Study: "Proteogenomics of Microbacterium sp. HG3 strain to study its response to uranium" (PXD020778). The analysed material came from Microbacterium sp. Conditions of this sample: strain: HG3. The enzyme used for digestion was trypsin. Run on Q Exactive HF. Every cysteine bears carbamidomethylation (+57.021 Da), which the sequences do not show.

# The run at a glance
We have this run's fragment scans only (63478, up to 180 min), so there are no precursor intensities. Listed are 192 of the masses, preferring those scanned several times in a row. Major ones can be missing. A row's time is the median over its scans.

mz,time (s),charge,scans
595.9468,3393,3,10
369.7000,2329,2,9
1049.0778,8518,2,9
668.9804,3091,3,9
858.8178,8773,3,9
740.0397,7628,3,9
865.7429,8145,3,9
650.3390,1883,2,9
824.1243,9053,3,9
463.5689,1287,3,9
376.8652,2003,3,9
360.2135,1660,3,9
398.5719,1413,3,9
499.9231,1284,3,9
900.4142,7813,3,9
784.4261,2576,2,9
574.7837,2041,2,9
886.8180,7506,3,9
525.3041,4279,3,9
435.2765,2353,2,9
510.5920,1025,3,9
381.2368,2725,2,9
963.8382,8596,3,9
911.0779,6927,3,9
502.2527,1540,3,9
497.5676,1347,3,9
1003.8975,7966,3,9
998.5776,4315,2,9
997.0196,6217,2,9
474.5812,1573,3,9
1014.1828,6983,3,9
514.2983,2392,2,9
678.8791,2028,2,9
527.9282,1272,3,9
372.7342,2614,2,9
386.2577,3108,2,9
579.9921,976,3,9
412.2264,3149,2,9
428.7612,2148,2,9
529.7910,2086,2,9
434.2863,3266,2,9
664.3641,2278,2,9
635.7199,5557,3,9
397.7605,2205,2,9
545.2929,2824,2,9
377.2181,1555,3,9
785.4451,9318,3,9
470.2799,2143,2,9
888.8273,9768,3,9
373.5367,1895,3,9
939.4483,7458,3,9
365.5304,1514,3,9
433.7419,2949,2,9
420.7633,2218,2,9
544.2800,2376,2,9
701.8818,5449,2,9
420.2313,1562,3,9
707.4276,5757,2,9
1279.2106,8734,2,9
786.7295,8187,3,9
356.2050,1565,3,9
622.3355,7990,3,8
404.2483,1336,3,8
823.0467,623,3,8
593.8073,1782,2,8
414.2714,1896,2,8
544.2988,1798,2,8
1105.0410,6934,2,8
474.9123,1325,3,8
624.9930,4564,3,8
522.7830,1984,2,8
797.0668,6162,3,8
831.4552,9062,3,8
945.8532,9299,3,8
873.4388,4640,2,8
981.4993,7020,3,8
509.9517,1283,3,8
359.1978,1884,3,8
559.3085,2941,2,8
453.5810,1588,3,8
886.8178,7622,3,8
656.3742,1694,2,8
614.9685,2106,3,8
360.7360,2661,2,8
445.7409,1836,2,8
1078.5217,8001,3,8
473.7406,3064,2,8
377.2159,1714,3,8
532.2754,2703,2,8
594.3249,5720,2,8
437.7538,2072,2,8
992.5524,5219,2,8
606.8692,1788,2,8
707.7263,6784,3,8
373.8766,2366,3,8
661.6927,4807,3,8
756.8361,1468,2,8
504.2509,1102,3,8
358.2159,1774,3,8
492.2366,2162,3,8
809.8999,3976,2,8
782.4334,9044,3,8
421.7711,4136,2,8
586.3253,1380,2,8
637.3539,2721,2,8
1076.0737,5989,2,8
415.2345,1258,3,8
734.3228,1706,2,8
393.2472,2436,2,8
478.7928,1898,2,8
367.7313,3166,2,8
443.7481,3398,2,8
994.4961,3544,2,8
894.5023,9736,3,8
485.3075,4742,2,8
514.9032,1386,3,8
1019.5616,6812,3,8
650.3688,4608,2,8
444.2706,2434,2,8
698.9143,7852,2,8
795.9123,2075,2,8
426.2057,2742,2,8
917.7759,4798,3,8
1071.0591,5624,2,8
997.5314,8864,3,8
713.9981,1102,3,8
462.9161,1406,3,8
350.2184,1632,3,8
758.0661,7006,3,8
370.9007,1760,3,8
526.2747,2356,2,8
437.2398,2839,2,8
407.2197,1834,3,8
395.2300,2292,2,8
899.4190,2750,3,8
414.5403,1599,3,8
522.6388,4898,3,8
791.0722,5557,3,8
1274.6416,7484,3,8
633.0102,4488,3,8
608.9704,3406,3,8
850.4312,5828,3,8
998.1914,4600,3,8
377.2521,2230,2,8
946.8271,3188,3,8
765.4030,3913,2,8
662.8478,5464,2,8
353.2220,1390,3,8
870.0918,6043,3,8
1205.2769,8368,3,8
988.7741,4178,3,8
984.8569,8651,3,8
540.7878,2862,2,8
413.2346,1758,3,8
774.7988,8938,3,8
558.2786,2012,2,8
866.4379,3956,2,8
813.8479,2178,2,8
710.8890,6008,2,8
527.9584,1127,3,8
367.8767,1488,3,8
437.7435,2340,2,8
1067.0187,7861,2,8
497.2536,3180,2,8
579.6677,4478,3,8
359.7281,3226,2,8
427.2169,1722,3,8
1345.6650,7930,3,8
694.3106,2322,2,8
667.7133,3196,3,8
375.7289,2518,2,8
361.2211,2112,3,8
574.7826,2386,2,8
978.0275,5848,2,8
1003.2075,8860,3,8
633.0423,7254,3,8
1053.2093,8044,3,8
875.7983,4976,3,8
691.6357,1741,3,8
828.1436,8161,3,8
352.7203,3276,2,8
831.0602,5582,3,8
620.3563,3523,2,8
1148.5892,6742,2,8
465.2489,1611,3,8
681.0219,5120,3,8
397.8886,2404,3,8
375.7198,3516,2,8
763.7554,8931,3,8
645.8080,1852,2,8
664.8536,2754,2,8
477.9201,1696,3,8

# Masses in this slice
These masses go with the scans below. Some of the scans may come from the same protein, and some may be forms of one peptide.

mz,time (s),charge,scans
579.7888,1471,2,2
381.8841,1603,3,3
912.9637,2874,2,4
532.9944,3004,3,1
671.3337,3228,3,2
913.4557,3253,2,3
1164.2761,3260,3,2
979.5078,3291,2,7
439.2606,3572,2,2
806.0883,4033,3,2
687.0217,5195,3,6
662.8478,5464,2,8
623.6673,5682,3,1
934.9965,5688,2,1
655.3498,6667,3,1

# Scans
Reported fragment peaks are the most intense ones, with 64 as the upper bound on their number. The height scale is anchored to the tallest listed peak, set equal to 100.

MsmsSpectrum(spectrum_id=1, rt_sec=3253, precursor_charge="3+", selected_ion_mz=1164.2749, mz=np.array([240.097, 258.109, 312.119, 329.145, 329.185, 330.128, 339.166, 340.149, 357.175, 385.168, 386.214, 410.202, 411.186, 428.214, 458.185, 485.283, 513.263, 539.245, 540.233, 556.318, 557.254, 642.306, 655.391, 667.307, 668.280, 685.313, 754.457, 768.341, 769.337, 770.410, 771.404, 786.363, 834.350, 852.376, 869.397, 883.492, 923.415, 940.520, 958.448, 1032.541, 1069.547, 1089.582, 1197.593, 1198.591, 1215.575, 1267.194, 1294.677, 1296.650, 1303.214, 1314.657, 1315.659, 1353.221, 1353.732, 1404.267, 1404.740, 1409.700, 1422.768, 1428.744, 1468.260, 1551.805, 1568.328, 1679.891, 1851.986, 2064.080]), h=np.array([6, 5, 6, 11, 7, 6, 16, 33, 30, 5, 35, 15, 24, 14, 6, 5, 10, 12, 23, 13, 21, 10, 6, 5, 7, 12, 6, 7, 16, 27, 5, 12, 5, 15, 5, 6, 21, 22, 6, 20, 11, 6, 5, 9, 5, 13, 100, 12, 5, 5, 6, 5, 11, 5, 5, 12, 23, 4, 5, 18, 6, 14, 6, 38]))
Putative peptide: QVEAEQTTASGLVIPDTAKEKPQEGEVVAVGPGR - 0.98
Source protein: Co-chaperone GroES (groES, A0ACD4B8W6, Microbacterium maritypicum)
Explained peaks: 240.097 [internal-EQ-H2O], 258.109 [internal-EQ], 312.119 [internal-EAE-H2O], 329.145 [internal-AEQ], 329.185 [a3], 330.128 [internal-EAE], 339.166 [b3-H2O], 340.149 [b3-NH3], 357.175 [b3], 385.168 [internal-PDTA], 386.214 [y4], 410.202 [b4-H2O], 411.186 [b4-NH3], 428.214 [b4], 458.185 [internal-EAEQ], 485.283 [y5], 513.263 [internal-PDTAK], 539.245 [b5-H2O], 540.233 [b5-NH3], 556.318 [y6], 557.254 [b5], 642.306 [internal-PDTAKE], 655.391 [y7], 667.307 [b6-H2O], 668.280 [b6-NH3], 685.313 [b6], 754.457 [y8], 768.341 [b7-H2O], 769.337 [b7-NH3], 786.363 [b7], 869.397 [b8-H2O], 883.492 [y9], 940.520 [y10], 958.448 [b9], 1032.541 [y20++], 1069.547 [y11], 1197.593 [b12-H2O], 1215.575 [b12], 1267.194 [y25++], 1294.677 [y13], 1296.650 [b13-H2O], 1314.657 [b13], 1315.659 [b13 isotope], 1353.221 [y27++], 1353.732 [y27++ isotope], 1404.740 [y14-H2O], 1409.700 [b14-H2O], 1422.768 [y14], 1468.260 [b28++], 1551.805 [y15], 1679.891 [y16], 1851.986 [y18], 2064.080 [y20]

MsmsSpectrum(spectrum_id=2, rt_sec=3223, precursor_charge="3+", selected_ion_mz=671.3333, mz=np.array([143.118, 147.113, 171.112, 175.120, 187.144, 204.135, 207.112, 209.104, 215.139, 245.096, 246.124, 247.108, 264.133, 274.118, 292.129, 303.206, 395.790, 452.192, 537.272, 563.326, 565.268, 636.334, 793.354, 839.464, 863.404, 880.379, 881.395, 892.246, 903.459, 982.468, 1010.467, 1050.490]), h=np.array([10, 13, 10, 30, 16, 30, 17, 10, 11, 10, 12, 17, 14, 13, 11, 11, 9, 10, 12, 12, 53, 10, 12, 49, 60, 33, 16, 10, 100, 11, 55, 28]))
Putative peptide: AHQDLPSGGFVPM(ox)ENIVGK - 0.99
Explained peaks: 147.113 [y1], 204.135 [y2], 209.104 [b2], 245.096 [internal-PM(ox)], 303.206 [y3], 452.192 [b4], 565.268 [b5], 839.464 [y8-CH4SO], 863.404 [b9], 903.459 [y8], 1010.467 [b10]

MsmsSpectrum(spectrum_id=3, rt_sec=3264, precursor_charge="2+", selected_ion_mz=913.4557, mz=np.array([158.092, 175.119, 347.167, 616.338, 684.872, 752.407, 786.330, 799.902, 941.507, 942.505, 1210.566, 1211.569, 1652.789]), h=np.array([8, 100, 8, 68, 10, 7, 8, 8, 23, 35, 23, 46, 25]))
Putative peptide: IDDN(deam)GNRVPLDVAVGDR - 0.25; alternatively IDDNGN(deam)RVPLDVAVGDR - 0.15
Source protein: Co-chaperone GroES (groES, A0ACD4B8W6, Microbacterium maritypicum), if the peptide is right
Explained peaks under the best match: 158.092 [y1-NH3], 175.119 [y1], 347.167 [y3], 616.338 [y6], 786.330 [b7], 941.507 [y9], 1210.566 [b11]

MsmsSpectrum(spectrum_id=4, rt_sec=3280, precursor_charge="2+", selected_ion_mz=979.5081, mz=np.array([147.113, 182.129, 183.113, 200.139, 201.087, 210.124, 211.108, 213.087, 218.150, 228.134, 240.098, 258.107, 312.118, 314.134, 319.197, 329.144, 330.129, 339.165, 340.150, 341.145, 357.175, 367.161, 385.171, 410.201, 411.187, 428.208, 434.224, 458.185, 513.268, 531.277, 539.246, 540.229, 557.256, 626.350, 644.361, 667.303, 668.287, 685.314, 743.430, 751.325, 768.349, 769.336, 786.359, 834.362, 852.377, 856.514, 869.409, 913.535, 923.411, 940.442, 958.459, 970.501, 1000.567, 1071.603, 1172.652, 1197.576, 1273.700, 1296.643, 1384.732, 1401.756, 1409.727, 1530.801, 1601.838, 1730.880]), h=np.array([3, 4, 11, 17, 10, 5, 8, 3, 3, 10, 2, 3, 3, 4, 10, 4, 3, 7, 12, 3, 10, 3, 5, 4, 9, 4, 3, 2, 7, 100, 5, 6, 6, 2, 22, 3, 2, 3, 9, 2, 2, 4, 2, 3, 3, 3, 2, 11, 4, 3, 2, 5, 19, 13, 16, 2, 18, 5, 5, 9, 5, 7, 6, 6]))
Compared with scan 1, the neutral mass is about 1532.80 Da lighter. Shared peaks include scan 1's b3, b5, b6 and b7. Moved by the same mass: scan 1's y20 to 531.277 (y5 here).
Putative peptide: QVEAEQTTASGLVIPDTAK - 0.99
Source protein: Co-chaperone GroES (groES, A0ACD4B8W6, Microbacterium maritypicum)
Explained peaks: 147.113 [y1], 200.139 [a2], 201.087 [internal-EA], 210.124 [b2-H2O], 211.108 [b2-NH3], 213.087 [internal-PD], 218.150 [y2], 228.134 [b2], 240.098 [internal-EQ-H2O], 258.107 [internal-EQ], 312.118 [internal-EAE-H2O], 314.134 [internal-PDT], 319.197 [y3], 329.144 [internal-AEQ], 330.129 [internal-EAE], 339.165 [b3-H2O], 340.150 [b3-NH3], 357.175 [b3], 385.171 [internal-PDTA], 410.201 [b4-H2O], 411.187 [b4-NH3], 434.224 [y4], 458.185 [internal-EAEQ], 513.268 [y5-H2O], 531.277 [y5], 539.246 [b5-H2O], 540.229 [b5-NH3], 557.256 [b5], 626.350 [y6-H2O], 644.361 [y6], 667.303 [b6-H2O], 668.287 [b6-NH3], 685.314 [b6], 743.430 [y7], 768.349 [b7-H2O], 769.336 [b7-NH3], 786.359 [b7], 856.514 [y8], 913.535 [y9], 940.442 [b9-H2O], 970.501 [precursor-H2O++], 1000.567 [y10], 1071.603 [y11], 1172.652 [y12], 1197.576 [b12-H2O], 1273.700 [y13], 1296.643 [b13-H2O], 1384.732 [y14-NH3], 1401.756 [y14], 1409.727 [b14-H2O], 1530.801 [y15], 1601.838 [y16], 1730.880 [y17]

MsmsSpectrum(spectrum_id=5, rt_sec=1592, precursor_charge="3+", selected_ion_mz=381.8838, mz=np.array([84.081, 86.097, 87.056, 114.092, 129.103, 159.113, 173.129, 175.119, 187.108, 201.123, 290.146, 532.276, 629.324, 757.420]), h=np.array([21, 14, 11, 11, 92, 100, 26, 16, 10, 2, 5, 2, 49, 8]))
Putative peptide: SVSIKPLEDR - 0.99
Source protein: Co-chaperone GroES (groES, A0ACD4B8W6, Microbacterium maritypicum)
Explained peaks: 84.081 [K-NH3 immonium], 86.097 [L/I immonium], 159.113 [a2], 173.129 [internal-SI-CO], 175.119 [y1], 187.108 [b2], 201.123 [internal-SI], 290.146 [y2], 532.276 [y4], 629.324 [y5], 757.420 [y6]

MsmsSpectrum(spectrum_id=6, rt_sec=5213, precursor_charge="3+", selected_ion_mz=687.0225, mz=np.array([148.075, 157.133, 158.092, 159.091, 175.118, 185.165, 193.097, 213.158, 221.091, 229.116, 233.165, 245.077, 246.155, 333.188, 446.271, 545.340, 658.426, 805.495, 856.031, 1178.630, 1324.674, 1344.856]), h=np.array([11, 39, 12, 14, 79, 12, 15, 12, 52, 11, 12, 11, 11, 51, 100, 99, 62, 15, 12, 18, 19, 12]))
Putative peptide: YGGTEVKFGADEFLVLSAR - 0.99
Source protein: Co-chaperone GroES (groES, A0ACD4B8W6, Microbacterium maritypicum)
Explained peaks: 158.092 [y1-NH3], 175.118 [y1], 185.165 [internal-LV-CO], 193.097 [a2], 213.158 [internal-LV], 221.091 [b2], 229.116 [internal-EV], 245.077 [internal-DE], 246.155 [y2], 333.188 [y3], 446.271 [y4], 545.340 [y5], 658.426 [y6], 805.495 [y7], 1324.674 [y12]

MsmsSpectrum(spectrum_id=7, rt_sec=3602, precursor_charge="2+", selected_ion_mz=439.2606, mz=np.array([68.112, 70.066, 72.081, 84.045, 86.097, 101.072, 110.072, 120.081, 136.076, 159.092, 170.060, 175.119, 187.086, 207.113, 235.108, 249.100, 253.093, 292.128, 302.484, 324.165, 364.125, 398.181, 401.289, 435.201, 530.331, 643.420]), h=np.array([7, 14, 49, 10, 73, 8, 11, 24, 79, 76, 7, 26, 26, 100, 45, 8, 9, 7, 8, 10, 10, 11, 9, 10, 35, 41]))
Putative peptide: AYLELIR - 0.80; alternatively AYIEILR - 0.15
Source protein: Hydroxyacid dehydrogenase (PWF71_00850, A0AAJ6ANL4, Microbacterium maritypicum)
Explained peaks under the best match: 84.045 [E-H2O immonium], 86.097 [L/I immonium], 136.076 [Y immonium], 175.119 [y1], 207.113 [a2], 235.108 [b2], 401.289 [y3], 530.331 [y4], 643.420 [y5]

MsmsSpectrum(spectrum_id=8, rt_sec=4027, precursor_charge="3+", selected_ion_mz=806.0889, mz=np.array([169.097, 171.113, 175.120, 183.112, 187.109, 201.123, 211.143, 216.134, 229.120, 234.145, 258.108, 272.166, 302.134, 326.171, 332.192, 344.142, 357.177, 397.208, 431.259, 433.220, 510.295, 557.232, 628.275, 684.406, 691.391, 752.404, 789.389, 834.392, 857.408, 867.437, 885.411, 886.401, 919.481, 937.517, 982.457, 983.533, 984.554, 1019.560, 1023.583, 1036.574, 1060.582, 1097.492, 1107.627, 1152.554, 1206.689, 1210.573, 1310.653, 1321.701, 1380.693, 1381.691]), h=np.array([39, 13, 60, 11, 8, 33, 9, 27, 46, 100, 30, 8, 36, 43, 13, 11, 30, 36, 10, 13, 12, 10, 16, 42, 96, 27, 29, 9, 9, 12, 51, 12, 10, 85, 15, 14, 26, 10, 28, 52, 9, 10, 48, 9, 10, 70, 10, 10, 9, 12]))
Putative peptide: IDDN(deam)GNRVPLDVAVGDRVLYSK - 0.70; alternatively IDDNGN(deam)RVPLDVAVGDRVLYSK - 0.20; alternatively IDDNGN(deam)RVPIDVAVGDRVLYSK - 0.10
Source protein: Co-chaperone GroES (groES, A0ACD4B8W6, Microbacterium maritypicum)
Explained peaks under the best match: 171.113 [internal-VA], 201.123 [a2], 211.143 [internal-PL], 216.134 [y2-H2O], 229.120 [b2], 234.145 [y2], 326.171 [internal-PLD], 344.142 [b3], 397.208 [y3], 510.295 [y4], 857.408 [a8], 885.411 [b8], 919.481 [y8-H2O], 937.517 [y8], 982.457 [b9], 1019.560 [y9-NH3], 1036.574 [y9], 1107.627 [y10], 1206.689 [y11], 1210.573 [b11], 1321.701 [y12], 1380.693 [b13], 1381.691 [b13 isotope]

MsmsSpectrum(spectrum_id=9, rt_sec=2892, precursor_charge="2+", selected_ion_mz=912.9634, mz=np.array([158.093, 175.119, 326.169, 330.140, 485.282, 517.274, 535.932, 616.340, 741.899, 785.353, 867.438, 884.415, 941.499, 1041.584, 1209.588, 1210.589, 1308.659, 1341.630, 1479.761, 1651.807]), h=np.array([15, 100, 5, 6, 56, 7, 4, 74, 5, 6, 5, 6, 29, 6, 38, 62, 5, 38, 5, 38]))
Putative peptide: IDDNGNRVPLDVAVGDR - 0.65; alternatively IDDNGNRVPIDVAVGDR - 0.20
Source protein: Co-chaperone GroES (groES, A0ACD4B8W6, Microbacterium maritypicum)
Explained peaks under the best match: 158.093 [y1-NH3], 175.119 [y1], 326.169 [internal-PLD], 330.140 [y3-NH3], 517.274 [y5], 616.340 [y6], 785.353 [b7], 884.415 [b8], 941.499 [y9], 1209.588 [b11], 1308.659 [b12]

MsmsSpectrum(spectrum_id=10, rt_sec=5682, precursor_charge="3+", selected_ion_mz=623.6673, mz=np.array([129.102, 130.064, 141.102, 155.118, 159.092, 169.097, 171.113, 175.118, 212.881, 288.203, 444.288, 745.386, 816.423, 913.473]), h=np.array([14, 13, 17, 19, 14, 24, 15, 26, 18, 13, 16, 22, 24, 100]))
Putative peptide: VMDADVLLVPAGEDGVLR - 0.90
Explained peaks: 141.102 [internal-PA-CO], 169.097 [internal-PA], 175.118 [y1], 288.203 [y2], 444.288 [y4], 745.386 [y7], 816.423 [y8], 913.473 [y9]

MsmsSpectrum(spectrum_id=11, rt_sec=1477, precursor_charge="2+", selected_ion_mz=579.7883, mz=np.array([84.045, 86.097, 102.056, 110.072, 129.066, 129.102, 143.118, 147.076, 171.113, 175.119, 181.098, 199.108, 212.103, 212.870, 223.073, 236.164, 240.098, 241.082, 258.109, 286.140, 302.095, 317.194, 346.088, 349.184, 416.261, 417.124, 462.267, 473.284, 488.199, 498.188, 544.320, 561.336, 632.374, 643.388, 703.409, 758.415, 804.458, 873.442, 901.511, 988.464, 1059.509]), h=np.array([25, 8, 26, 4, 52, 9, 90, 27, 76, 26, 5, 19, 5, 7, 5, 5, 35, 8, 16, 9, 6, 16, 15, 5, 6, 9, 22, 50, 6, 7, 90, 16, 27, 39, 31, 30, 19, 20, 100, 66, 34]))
Putative peptide: VADDDVAGVAAR - 0.90
Explained peaks: 129.066 [internal-AG], 143.118 [a2], 171.113 [b2], 175.119 [y1], 286.140 [b3], 317.194 [y3], 346.088 [internal-DDD], 416.261 [y4], 417.124 [internal-ADDD], 473.284 [y5], 498.188 [b5-H2O], 544.320 [y6], 643.388 [y7], 758.415 [y8], 873.442 [y9], 988.464 [y10], 1059.509 [y11]
Probable co-eluting peptide: EQPTAAVISSR, 2+, precursor 579.81. Ions: 258.109 [b2], 349.184 [y3], 462.267 [y4], 561.336 [y5], 632.374 [y6], 703.409 [y7], 804.458 [y8], 901.511 [y9]

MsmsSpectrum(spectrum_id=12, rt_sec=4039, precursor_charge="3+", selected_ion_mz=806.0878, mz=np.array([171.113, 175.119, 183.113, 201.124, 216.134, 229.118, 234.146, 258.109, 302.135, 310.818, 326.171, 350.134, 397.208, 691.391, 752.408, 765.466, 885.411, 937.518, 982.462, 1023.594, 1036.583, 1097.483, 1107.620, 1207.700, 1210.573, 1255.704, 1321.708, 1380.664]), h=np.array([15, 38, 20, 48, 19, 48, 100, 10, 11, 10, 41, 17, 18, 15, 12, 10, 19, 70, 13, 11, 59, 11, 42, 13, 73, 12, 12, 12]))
Putative peptide: IDDN(deam)GNRVPLDVAVGDRVLYSK - 0.65; alternatively IDDNGN(deam)RVPLDVAVGDRVLYSK - 0.20; alternatively IDDNGN(deam)RVPIDVAVGDRVLYSK - 0.10
Source protein: Co-chaperone GroES (groES, A0ACD4B8W6, Microbacterium maritypicum)
Explained peaks under the best match: 171.113 [internal-VA], 201.124 [a2], 216.134 [y2-H2O], 229.118 [b2], 234.146 [y2], 326.171 [internal-PLD], 397.208 [y3], 765.466 [y6], 885.411 [b8], 937.518 [y8], 982.462 [b9], 1036.583 [y9], 1107.620 [y10], 1210.573 [b11], 1321.708 [y12], 1380.664 [b13]

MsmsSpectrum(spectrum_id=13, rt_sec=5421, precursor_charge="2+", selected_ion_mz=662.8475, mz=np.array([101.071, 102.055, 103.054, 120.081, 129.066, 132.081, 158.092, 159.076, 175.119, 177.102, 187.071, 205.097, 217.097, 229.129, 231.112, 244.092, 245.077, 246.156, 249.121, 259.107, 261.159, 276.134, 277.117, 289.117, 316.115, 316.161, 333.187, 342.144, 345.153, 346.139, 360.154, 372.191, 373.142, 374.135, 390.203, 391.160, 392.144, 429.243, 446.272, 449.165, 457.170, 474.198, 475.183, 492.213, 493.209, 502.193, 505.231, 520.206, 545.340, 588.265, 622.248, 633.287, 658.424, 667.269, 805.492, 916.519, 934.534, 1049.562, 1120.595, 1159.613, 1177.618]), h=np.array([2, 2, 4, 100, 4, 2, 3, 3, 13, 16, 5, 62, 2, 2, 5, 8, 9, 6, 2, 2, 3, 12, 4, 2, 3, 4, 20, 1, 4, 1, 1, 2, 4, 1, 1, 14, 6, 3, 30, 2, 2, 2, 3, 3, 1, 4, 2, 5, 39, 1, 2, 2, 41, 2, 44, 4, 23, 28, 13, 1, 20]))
Compared with scan 6, the neutral mass is about 734.37 Da lighter. Shared peaks include that scan's y1, y2, y3, y4, y5, y6 and y7.
Putative peptide: FGADEFLVLSAR - 0.99
Source protein: Co-chaperone GroES (groES, A0ACD4B8W6, Microbacterium maritypicum)
Explained peaks: 101.071 [internal-GA-CO], 102.055 [E immonium], 120.081 [F immonium], 129.066 [internal-GA], 158.092 [y1-NH3], 159.076 [internal-SA], 175.119 [y1], 177.102 [a2], 187.071 [internal-AD], 205.097 [b2], 229.129 [y2-NH3], 244.092 [internal-GAD], 245.077 [internal-DE], 246.156 [y2], 249.121 [internal-EF-CO], 259.107 [internal-EF-H2O], 261.159 [internal-FL], 276.134 [b3], 277.117 [internal-EF], 316.115 [internal-ADE], 316.161 [y3-NH3], 333.187 [y3], 372.191 [internal-EFL-H2O], 374.135 [internal-DEF-H2O], 390.203 [internal-EFL], 391.160 [b4], 392.144 [internal-DEF], 429.243 [y4-NH3], 446.272 [y4], 502.193 [b5-H2O], 505.231 [internal-DEFL], 520.206 [b5], 545.340 [y5], 658.424 [y6], 667.269 [b6], 805.492 [y7], 916.519 [y8-H2O], 934.534 [y8], 1049.562 [y9], 1120.595 [y10], 1159.613 [y11-H2O], 1177.618 [y11]

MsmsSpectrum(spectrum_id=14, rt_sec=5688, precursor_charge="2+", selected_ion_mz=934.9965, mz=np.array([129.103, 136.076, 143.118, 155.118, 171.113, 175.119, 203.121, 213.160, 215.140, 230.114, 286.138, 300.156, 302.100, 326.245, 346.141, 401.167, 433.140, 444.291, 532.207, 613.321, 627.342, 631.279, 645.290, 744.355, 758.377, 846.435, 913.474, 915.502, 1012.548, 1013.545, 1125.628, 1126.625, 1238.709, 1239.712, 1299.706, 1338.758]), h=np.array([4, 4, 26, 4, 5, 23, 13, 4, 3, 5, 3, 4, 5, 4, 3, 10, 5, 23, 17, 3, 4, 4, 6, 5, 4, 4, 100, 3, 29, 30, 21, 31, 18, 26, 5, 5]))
Same neutral mass as scan 10, in a different charge state and at about the same time. Shared peaks include scan 10's y1, y4 and y9.
Putative peptide: VMDADVLLVPAGEDGVLR - 0.90
Explained peaks: 175.119 [y1], 203.121 [a2], 213.160 [internal-VL], 286.138 [internal-ADV], 302.100 [internal-DAD], 326.245 [internal-VLL], 346.141 [b3], 401.167 [internal-DADV], 433.140 [internal-MDAD], 444.291 [y4], 532.207 [b5], 631.279 [b6], 744.355 [b7], 913.474 [y9], 1012.548 [y10], 1013.545 [y10 isotope], 1125.628 [y11], 1238.709 [y12], 1239.712 [y12 isotope]

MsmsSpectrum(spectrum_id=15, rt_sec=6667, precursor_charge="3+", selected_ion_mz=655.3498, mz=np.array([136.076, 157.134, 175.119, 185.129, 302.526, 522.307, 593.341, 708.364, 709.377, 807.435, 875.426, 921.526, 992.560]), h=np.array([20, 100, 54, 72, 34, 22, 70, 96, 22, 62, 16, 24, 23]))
Putative peptide: ALETGETTAVALVDAYLAR - 0.90
Explained peaks: 136.076 [Y immonium], 157.134 [a2], 175.119 [y1], 185.129 [b2], 522.307 [y4], 593.341 [y5], 708.364 [y6], 807.435 [y7]

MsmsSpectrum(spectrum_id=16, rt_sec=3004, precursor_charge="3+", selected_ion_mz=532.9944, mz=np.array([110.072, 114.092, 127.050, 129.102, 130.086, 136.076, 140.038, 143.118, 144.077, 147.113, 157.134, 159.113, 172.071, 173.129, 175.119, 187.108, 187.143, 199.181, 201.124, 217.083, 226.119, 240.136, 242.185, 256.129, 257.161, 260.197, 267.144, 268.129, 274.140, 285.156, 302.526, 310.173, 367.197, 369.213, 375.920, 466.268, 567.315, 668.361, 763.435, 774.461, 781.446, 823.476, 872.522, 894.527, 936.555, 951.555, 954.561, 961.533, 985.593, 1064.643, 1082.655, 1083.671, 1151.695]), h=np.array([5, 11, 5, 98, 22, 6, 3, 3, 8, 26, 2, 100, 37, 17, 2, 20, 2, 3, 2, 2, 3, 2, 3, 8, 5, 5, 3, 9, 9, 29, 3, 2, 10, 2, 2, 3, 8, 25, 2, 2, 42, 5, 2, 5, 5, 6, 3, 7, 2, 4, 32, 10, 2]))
Compared with scan 5, the neutral mass is about 453.33 Da heavier. Recurring here: scan 5's b2. Shifted by that mass: that scan's y4 to 985.593 (y8 here), y5 to 1082.655 (y9 here).
Putative peptide: SVSIKPLEDRIVIK - 0.99
Source protein: Co-chaperone GroES (groES, A0ACD4B8W6, Microbacterium maritypicum)
Explained peaks: 129.102 [y1-H2O], 130.086 [y1-NH3], 147.113 [y1], 159.113 [a2], 187.108 [b2], 242.185 [y2-H2O], 256.129 [b3-H2O], 260.197 [y2], 274.140 [b3], 369.213 [b4-H2O], 872.522 [y7], 985.593 [y8], 1064.643 [y9-H2O], 1082.655 [y9]
Probable co-eluting peptide: NGLLTTVGYK, 2+, precursor 533.30. Ions: 172.071 [b2], 285.156 [b3], 310.173 [y2], 367.197 [y3], 466.268 [y4], 567.315 [y5], 668.361 [y6], 781.446 [y7], 894.527 [y8], 951.555 [y9]

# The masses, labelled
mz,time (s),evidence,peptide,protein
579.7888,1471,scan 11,VADDDVAGVAAR,-
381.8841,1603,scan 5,SVSIKPLEDR,groES
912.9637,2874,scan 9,IDDNGNRVPLDVAVGDR (I or L uncertain),groES
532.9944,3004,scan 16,SVSIKPLEDRIVIK,groES
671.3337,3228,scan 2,AHQDLPSGGFVPM(ox)ENIVGK,-
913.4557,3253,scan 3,IDDN(deam)GNRVPLDVAVGDR (only a guess),"groES, if the peptide is right"
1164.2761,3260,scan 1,QVEAEQTTASGLVIPDTAKEKPQEGEVVAVGPGR,groES
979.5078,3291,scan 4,QVEAEQTTASGLVIPDTAK,groES
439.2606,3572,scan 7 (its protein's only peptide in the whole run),AYLELIR (I or L uncertain),Hydroxyacid dehydrogenase (A0AAJ6ANL4) (rests on one peptide)
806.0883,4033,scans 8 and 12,IDDN(deam)GNRVPLDVAVGDRVLYSK (site uncertain),groES
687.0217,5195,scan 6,YGGTEVKFGADEFLVLSAR,groES
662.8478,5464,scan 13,FGADEFLVLSAR,groES
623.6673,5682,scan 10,VMDADVLLVPAGEDGVLR,-
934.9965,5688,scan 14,VMDADVLLVPAGEDGVLR,-
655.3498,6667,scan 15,ALETGETTAVALVDAYLAR,-

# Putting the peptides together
- Scans 1, 4, 5, 6, 8, 9, 12, 13 and 16: 8 peptides of Co-chaperone GroES (groES, A0ACD4B8W6, Microbacterium maritypicum). These scans cover residues 2-90 of its 98 residues. Scan 3 may belong here too.